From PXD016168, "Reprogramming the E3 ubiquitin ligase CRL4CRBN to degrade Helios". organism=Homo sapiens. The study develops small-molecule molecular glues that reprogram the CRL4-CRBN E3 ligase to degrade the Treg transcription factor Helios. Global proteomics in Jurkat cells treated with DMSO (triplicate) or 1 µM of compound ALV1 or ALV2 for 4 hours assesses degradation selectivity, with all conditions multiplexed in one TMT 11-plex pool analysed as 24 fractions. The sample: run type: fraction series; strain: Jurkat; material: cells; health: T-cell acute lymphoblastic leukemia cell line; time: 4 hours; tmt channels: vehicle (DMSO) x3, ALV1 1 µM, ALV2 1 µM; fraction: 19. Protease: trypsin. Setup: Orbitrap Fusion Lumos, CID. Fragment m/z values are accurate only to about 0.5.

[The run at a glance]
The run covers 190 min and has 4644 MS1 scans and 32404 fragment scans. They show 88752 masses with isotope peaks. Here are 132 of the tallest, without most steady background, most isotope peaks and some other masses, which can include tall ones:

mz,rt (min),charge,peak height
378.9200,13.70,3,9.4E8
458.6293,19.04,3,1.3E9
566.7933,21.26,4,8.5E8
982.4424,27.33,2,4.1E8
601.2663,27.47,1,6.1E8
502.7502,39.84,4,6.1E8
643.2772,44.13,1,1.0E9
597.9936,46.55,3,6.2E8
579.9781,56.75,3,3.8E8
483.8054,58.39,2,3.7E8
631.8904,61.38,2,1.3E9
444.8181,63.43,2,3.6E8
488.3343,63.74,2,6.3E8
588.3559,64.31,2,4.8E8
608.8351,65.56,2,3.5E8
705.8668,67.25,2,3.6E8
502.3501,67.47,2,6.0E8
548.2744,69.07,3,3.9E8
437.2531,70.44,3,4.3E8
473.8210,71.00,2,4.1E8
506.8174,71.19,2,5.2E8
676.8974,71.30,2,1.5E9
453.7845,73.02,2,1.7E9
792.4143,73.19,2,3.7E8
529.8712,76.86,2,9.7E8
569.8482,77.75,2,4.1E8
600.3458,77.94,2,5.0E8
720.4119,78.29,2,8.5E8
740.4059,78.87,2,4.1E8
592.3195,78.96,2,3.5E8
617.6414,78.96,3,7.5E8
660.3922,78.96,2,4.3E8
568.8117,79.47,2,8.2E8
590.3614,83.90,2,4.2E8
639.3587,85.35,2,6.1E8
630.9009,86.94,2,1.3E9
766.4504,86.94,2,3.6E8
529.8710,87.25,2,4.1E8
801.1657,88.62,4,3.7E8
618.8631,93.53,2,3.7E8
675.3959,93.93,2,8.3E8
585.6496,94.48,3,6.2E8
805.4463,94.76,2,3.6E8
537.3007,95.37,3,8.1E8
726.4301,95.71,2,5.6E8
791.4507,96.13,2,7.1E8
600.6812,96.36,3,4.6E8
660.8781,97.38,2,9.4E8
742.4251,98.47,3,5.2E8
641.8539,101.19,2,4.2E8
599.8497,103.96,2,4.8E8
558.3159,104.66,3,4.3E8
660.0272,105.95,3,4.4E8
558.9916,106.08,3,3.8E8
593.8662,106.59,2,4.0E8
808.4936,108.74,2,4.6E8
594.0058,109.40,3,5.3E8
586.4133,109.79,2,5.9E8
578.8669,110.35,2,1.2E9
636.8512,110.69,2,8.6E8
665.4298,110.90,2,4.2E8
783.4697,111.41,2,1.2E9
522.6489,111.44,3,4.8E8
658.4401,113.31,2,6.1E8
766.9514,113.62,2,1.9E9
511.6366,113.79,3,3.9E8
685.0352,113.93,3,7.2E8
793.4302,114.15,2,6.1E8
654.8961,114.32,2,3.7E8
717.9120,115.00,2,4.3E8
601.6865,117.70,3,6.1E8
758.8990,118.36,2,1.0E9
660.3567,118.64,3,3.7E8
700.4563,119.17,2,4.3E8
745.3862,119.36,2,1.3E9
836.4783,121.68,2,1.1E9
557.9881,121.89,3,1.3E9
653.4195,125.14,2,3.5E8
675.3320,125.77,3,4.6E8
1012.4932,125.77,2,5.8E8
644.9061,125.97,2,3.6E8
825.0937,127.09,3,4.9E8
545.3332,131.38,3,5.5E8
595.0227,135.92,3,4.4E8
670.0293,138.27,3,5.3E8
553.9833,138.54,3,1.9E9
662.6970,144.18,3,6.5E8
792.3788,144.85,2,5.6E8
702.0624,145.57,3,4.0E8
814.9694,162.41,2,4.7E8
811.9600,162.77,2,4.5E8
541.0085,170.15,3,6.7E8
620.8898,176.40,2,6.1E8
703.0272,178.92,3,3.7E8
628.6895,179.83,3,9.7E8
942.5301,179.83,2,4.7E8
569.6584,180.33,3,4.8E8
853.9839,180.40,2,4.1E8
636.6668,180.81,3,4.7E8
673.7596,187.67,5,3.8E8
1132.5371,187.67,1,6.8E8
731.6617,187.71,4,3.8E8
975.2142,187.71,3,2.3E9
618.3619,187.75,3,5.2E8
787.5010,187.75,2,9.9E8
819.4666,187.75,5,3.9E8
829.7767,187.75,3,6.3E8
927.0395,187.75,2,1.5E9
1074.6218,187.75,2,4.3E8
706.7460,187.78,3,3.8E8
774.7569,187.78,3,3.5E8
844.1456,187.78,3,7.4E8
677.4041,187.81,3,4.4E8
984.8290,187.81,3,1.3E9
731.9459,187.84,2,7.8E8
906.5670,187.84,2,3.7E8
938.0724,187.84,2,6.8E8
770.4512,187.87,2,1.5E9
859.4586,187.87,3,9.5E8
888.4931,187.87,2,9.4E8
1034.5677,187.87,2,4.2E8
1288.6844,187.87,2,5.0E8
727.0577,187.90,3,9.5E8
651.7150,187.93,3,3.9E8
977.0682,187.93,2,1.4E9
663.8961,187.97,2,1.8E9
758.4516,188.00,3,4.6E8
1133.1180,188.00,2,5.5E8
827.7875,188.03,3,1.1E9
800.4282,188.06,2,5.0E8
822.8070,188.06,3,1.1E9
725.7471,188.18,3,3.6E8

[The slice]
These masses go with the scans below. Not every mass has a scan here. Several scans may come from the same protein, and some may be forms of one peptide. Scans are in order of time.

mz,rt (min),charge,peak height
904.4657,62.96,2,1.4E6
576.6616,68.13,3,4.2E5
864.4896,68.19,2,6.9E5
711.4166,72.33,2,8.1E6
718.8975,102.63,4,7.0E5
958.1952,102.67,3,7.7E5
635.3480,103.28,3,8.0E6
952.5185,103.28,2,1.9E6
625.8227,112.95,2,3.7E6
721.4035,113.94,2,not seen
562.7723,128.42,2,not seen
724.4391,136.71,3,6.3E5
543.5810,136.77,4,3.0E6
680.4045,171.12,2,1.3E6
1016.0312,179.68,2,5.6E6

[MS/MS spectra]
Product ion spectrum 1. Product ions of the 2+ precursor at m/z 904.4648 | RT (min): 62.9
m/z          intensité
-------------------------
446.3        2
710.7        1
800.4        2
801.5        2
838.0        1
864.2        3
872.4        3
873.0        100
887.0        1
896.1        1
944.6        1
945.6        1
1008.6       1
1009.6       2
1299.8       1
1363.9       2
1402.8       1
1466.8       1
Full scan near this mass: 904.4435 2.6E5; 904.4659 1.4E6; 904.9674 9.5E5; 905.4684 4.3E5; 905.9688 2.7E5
Leading candidate: (tmt)-LQGGM(ox)LYPQESPSR (prob. 0.60)
Protein: Beta-glucuronidase (GUSB, P08236), if the peptide is right
Peak annotations: 446.3 -> y4 | 800.4 -> y7 | 1008.6 -> b7

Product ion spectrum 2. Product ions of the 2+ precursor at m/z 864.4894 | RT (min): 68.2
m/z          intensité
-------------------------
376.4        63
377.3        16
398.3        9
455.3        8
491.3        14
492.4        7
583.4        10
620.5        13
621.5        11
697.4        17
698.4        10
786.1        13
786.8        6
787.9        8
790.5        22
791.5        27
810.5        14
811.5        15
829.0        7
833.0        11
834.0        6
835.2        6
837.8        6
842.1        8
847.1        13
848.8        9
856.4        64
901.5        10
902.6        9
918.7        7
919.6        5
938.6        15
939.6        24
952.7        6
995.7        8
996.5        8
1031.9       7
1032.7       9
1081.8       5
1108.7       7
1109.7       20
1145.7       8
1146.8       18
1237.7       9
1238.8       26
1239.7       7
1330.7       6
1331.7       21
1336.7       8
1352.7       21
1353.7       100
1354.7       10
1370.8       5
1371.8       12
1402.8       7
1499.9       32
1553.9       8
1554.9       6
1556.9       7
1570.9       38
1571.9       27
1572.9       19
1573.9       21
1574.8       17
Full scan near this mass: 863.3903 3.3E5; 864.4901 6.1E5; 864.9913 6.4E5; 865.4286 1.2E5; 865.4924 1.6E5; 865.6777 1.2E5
Leading candidate: (tmt)-PAGQNLQGIEDK(tmt) (prob. 0.99)
Protein: PH-interacting protein (PHIP, Q8WWQ0)
Peak annotations: 376.4 -> y1 | 377.3 -> y1+i | 398.3 -> b2 | 455.3 -> b3 | 491.3 -> y2 | 583.4 -> b4 | 620.5 -> y3 | 697.4 -> b5 | 698.4 -> b5+i | 790.5 -> y5 | 810.5 -> b6 | 856.4 -> precursor-NH3^2 | 901.5 -> y6-NH3 | 918.7 -> y6 | 919.6 -> y6+i | 938.6 -> b7 | 995.7 -> b8 | 1108.7 -> b9 | 1145.7 -> y8 | 1237.7 -> b10 | 1330.7 -> y10 | 1352.7 -> b11

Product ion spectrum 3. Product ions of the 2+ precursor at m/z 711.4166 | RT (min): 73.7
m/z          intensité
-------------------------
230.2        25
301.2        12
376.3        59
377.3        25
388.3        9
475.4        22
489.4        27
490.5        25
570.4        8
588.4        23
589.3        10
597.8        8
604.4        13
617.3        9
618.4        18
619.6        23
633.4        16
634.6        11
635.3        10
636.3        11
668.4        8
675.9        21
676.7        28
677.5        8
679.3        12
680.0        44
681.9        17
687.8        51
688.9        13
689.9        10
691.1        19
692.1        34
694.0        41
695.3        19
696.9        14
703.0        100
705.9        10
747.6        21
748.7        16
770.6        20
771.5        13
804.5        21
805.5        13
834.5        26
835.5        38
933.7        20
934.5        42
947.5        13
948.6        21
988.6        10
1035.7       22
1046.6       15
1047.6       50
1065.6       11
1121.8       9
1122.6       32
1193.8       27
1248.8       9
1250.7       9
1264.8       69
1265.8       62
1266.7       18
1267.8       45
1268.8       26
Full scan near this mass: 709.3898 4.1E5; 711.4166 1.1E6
Leading candidate: (tmt)-ASSLSEELK(tmt) (prob. 0.99)
Protein: Kinetochore-associated protein DSN1 homolog (DSN1, Q9H410)
Peak annotations: 301.2 -> b1 | 376.3 -> y1 | 388.3 -> b2 | 475.4 -> b3 | 489.4 -> y2 | 570.4 -> b4-H2O | 588.4 -> b4 | 589.3 -> b4+i | 618.4 -> y3 | 747.6 -> y4 | 804.5 -> b6 | 805.5 -> b6+i | 834.5 -> y5 | 947.5 -> y6 | 1046.6 -> b8 | 1121.8 -> y8

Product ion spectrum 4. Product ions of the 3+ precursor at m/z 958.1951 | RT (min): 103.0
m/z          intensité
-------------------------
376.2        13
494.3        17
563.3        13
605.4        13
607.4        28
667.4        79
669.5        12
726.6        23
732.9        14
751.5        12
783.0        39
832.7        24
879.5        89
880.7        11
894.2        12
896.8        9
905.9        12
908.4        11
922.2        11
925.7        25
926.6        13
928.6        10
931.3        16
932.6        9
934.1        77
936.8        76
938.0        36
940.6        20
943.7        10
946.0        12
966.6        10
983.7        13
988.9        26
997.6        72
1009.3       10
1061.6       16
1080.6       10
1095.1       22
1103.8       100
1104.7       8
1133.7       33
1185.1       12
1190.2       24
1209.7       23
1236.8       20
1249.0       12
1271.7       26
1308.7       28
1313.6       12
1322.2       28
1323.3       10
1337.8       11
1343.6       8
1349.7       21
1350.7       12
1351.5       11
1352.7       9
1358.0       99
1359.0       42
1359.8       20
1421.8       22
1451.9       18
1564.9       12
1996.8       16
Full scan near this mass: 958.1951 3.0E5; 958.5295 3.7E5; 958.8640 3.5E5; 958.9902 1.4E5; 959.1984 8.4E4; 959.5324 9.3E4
Leading candidate: (tmt)-TYLGSSQNEVLNTK(tmt)PDYQK(tmt) (prob. 0.99)
Protein: Kinetochore-associated protein DSN1 homolog (DSN1, Q9H410)
Peak annotations: 376.2 -> y1 or b5^2 | 494.3 -> b2 | 605.4 -> b9^2 | 607.4 -> b3 | 667.4 -> y3 | 669.5 -> y7^2 | 726.6 -> y8^2 | 751.5 -> b5 | 783.0 -> y9^2 | 832.7 -> y10^2 | 879.5 -> y5 | 880.7 -> y5+i | 966.6 -> b7 | 997.6 -> b14^2 | 1009.3 -> y13-H2O^2 | 1061.6 -> y14^2 | 1080.6 -> b8 | 1103.8 -> b16^2 | 1133.7 -> y16^2 | 1185.1 -> b17^2 | 1190.2 -> y17^2 | 1209.7 -> b9 | 1236.8 -> y6 | 1271.7 -> y18^2 | 1308.7 -> b10 | 1337.8 -> y7 | 1421.8 -> b11 | 1451.9 -> y8 | 1564.9 -> y9

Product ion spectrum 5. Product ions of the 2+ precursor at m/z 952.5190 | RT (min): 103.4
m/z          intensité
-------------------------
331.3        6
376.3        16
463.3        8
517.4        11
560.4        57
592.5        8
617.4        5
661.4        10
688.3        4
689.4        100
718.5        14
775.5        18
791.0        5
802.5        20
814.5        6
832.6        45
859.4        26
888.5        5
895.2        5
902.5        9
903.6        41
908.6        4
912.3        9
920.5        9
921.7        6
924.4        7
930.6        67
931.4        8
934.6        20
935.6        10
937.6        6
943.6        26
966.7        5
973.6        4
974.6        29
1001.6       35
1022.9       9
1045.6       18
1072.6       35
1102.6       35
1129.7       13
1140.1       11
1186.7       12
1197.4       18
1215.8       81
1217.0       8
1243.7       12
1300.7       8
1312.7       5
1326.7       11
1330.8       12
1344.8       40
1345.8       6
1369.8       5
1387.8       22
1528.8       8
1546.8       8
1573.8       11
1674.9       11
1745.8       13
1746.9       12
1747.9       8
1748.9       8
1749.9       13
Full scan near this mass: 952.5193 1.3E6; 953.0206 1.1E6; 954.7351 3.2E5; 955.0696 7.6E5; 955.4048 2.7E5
Leading candidate: (tmt)-TWGDLGAAAGGGTPSK(tmt) (prob. 0.99)
Protein: cAMP-dependent protein kinase type II-beta regulatory subunit (PRKAR2B, P31323)
Peak annotations: 331.3 -> b1 | 376.3 -> y1 | 463.3 -> y2 | 517.4 -> b2 | 560.4 -> y3 | 661.4 -> y4 | 689.4 -> b4 | 718.5 -> y5 | 775.5 -> y6 | 802.5 -> b5 | 814.5 -> y7-H2O | 832.6 -> y7 | 859.4 -> b6 | 902.5 -> a7 | 903.6 -> y8 | 930.6 -> b7 | 931.4 -> b7+i | 943.6 -> precursor-H2O^2 | 973.6 -> a8 | 974.6 -> y9 | 1001.6 -> b8 | 1045.6 -> y10 | 1072.6 -> b9 | 1102.6 -> y11 | 1129.7 -> b10 | 1186.7 -> b11 | 1215.8 -> y12 | 1217.0 -> y12+i | 1243.7 -> b12 | 1312.7 -> y13-H2O | 1326.7 -> b13-H2O | 1330.8 -> y13 | 1344.8 -> b13 | 1345.8 -> b13+i | 1369.8 -> y14-H2O | 1387.8 -> y14 | 1528.8 -> b15 | 1573.8 -> y15

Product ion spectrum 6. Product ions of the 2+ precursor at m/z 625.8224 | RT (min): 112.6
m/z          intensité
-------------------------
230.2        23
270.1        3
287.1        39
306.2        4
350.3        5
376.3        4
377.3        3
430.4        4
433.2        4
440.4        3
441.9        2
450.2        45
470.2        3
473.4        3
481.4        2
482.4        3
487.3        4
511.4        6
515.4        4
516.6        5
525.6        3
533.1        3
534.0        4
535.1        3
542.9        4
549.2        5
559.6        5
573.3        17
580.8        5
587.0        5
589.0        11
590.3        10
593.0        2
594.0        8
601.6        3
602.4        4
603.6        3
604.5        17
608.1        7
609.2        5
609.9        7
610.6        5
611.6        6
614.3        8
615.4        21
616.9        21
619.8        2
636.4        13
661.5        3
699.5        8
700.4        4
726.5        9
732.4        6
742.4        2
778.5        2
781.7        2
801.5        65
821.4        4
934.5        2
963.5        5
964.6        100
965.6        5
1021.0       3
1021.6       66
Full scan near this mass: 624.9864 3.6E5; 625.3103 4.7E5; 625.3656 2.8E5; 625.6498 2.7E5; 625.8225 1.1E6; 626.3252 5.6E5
Leading candidate: (tmt)-SIGQWYGPN (prob. 0.99)
Protein: Cysteine protease ATG4B (ATG4B, Q9Y4P1)
Peak annotations: 230.2 -> y2 | 270.1 -> y3-NH3 | 287.1 -> y3 | 430.4 -> b2 | 433.2 -> y4-NH3 | 450.2 -> y4 | 487.3 -> b3 | 615.4 -> b4 | 616.9 -> precursor-H2O^2 | 636.4 -> y5 | 801.5 -> b5 | 821.4 -> y7 | 934.5 -> y8 | 964.6 -> b6 | 965.6 -> b6+i | 1021.6 -> b7

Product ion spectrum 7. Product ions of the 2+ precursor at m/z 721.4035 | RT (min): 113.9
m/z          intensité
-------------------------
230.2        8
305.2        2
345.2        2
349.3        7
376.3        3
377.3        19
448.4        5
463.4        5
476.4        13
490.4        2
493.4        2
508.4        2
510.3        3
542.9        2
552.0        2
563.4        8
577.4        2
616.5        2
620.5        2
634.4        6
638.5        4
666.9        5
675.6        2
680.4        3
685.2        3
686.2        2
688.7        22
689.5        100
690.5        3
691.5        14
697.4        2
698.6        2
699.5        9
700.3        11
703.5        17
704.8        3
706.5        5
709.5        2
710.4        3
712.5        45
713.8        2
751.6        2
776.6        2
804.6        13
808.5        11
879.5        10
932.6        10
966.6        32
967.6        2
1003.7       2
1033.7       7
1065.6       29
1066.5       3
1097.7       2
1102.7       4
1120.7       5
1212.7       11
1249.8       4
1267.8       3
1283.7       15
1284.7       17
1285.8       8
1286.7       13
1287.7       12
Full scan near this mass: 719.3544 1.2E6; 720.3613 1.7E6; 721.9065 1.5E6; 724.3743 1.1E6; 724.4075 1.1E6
Leading candidate: (tmt)-FVSAGIQTSFR (prob. 0.99)
Protein: Probable ATP-dependent RNA helicase DDX5 (DDX5, P17844)
Peak annotations: 305.2 -> y2-NH3 | 349.3 -> a1 | 376.3 -> y6^2 | 377.3 -> b1 | 448.4 -> a2 | 476.4 -> b2 | 510.3 -> y4 | 563.4 -> b3 | 616.5 -> b4-H2O | 634.4 -> b4 | 638.5 -> y5 | 691.5 -> b5 | 712.5 -> precursor-H2O^2 | 776.6 -> a6 | 804.6 -> b6 | 808.5 -> y7 | 879.5 -> y8 | 932.6 -> b7 | 966.6 -> y9 | 967.6 -> y9+i | 1033.7 -> b8 | 1065.6 -> y10 | 1066.5 -> y10+i | 1102.7 -> b9-H2O | 1120.7 -> b9 | 1249.8 -> b10-H2O | 1267.8 -> b10

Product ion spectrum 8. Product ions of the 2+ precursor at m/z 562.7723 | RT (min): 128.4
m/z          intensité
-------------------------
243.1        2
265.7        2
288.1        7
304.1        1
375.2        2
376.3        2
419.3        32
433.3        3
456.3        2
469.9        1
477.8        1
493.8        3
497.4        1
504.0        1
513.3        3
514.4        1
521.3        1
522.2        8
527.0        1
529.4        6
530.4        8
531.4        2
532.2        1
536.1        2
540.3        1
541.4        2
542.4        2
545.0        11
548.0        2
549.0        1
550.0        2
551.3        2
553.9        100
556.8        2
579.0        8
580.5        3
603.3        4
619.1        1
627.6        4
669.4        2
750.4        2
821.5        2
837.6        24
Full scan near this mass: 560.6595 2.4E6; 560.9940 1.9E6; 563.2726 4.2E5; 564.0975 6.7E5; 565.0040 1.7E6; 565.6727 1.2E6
Leading candidate: unassigned

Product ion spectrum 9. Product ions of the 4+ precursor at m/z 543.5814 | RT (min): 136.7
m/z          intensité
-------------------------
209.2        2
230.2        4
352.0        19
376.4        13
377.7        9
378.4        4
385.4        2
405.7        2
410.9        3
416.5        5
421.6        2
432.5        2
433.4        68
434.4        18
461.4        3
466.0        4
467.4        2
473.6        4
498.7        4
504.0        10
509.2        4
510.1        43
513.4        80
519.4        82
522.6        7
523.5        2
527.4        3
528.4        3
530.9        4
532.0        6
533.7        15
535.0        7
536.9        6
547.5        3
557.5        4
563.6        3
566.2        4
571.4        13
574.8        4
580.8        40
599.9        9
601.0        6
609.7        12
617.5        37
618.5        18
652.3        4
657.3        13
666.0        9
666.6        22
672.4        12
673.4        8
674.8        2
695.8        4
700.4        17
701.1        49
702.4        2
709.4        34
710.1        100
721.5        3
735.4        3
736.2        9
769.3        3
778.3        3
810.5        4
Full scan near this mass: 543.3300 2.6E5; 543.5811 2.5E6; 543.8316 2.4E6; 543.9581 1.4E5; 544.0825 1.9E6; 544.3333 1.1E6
Leading candidate: (tmt)-K(tmt)DEVISSLSHAIGK(tmt) (prob. 0.99)
Protein: Centrosomal protein POC5 (POC5, Q8NA72)
Peak annotations: 352.0 -> b2^2 | 376.4 -> y1 | 433.4 -> y2 | 434.4 -> y2+i | 519.4 -> b10^3 | 580.8 -> b12^3 | 609.7 -> b7^2 | 617.5 -> y4 | 618.5 -> y4+i | 666.0 -> b8^2 | 700.4 -> b9-H2O^2 | 709.4 -> b9^2

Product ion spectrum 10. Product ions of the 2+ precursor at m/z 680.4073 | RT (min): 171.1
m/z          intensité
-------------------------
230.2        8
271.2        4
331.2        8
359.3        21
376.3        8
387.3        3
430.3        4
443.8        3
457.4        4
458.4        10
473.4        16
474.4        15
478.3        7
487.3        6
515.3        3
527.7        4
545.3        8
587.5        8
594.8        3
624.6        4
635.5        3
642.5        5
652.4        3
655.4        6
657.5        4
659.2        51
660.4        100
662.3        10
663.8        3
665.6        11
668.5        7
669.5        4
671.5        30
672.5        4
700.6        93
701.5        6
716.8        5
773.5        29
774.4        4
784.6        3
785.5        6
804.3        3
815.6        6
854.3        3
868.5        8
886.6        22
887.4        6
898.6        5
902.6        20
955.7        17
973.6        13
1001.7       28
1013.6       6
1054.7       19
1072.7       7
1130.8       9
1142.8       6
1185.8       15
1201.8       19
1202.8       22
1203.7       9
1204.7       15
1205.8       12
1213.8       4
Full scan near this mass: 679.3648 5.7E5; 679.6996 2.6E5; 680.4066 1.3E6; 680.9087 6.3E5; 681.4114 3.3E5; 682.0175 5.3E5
Leading candidate: (tmt)-Q(deam)VSDLISVLR (prob. 0.99)
Protein: Probable ATP-dependent RNA helicase DDX5 (DDX5, P17844)
Peak annotations: 271.2 -> y2-NH3 | 331.2 -> a1 | 359.3 -> b1 | 387.3 -> y3 | 430.3 -> a2 | 457.4 -> y4-NH3 | 458.4 -> b2 | 474.4 -> y4 | 545.3 -> b3 | 587.5 -> y5 | 642.5 -> b4-H2O | 660.4 -> b4 | 671.5 -> precursor-H2O^2 | 700.6 -> y6 | 701.5 -> y6+i | 773.5 -> b5 | 774.4 -> b5+i | 815.6 -> y7 | 868.5 -> b6-H2O | 886.6 -> b6 | 887.4 -> b6+i | 902.6 -> y8 | 955.7 -> b7-H2O | 973.6 -> b7 | 1001.7 -> y9 | 1054.7 -> b8-H2O | 1072.7 -> b8 | 1185.8 -> b9

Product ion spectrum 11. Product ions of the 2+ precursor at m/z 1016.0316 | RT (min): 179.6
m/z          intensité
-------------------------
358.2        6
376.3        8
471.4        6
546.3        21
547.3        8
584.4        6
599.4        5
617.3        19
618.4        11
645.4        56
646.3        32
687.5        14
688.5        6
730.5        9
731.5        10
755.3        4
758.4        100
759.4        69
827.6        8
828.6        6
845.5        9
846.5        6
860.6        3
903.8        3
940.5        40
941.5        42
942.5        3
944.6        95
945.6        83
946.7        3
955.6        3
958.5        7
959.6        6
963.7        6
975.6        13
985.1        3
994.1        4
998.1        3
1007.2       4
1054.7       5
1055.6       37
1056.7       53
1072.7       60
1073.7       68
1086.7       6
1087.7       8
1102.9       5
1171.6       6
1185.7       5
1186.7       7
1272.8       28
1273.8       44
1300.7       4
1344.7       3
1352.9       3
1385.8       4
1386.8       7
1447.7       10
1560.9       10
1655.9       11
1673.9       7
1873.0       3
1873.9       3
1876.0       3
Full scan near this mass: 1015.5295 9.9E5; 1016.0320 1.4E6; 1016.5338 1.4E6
Leading candidate: (tmt)-QLLFEDTSLTFGTSSR (prob. 0.90)
Protein: PH-interacting protein (PHIP, Q8WWQ0)
Peak annotations: 358.2 -> b1 | 471.4 -> b2 | 584.4 -> b3 | 731.5 -> b4 | 755.3 -> y7 | 860.6 -> b5 | 955.6 -> y9 | 958.5 -> b6-NH3 | 975.6 -> b6 | 1007.2 -> precursor-H2O^2 | 1056.7 -> y10 | 1171.6 -> y11 | 1300.7 -> y12 | 1447.7 -> y13 | 1560.9 -> y14 | 1655.9 -> y15-H2O | 1673.9 -> y15

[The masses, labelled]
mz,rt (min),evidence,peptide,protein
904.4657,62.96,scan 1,(tmt)-LQGGM(ox)LYPQESPSR (uncertain),"GUSB, if the peptide is right"
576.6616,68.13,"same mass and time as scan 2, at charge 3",(tmt)-PAGQNLQGIEDK(tmt),PHIP
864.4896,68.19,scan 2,(tmt)-PAGQNLQGIEDK(tmt),PHIP
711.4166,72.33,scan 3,(tmt)-ASSLSEELK(tmt),DSN1
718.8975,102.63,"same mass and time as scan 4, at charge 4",(tmt)-TYLGSSQNEVLNTK(tmt)PDYQK(tmt),DSN1
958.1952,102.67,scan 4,(tmt)-TYLGSSQNEVLNTK(tmt)PDYQK(tmt),DSN1
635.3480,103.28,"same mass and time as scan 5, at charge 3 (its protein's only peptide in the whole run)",(tmt)-TWGDLGAAAGGGTPSK(tmt),PRKAR2B (rests on one peptide)
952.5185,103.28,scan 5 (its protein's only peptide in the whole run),(tmt)-TWGDLGAAAGGGTPSK(tmt),PRKAR2B (rests on one peptide)
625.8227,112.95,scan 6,(tmt)-SIGQWYGPN,ATG4B
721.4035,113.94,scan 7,(tmt)-FVSAGIQTSFR,DDX5
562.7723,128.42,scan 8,unlabelled,-
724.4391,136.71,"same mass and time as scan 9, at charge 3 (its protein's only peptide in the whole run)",(tmt)-K(tmt)DEVISSLSHAIGK(tmt),POC5 (rests on one peptide)
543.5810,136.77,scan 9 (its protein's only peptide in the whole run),(tmt)-K(tmt)DEVISSLSHAIGK(tmt),POC5 (rests on one peptide)
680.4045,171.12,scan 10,(tmt)-Q(deam)VSDLISVLR,DDX5
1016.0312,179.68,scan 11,(tmt)-QLLFEDTSLTFGTSSR,PHIP

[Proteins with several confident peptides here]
- Scans 2 and 11: 2 peptides of PH-interacting protein (PHIP, Q8WWQ0). These scans cover residues 410-421 and 1789-1804 of its 1821 residues.
- Scans 3 and 4: 2 peptides of Kinetochore-associated protein DSN1 homolog (DSN1, Q9H410). These scans cover residues 168-176 and 258-276 of its 356 residues.
- Scans 7 and 10: 2 peptides of Probable ATP-dependent RNA helicase DDX5 (DDX5, P17844). These scans cover residues 452-461 and 549-559 of its 614 residues.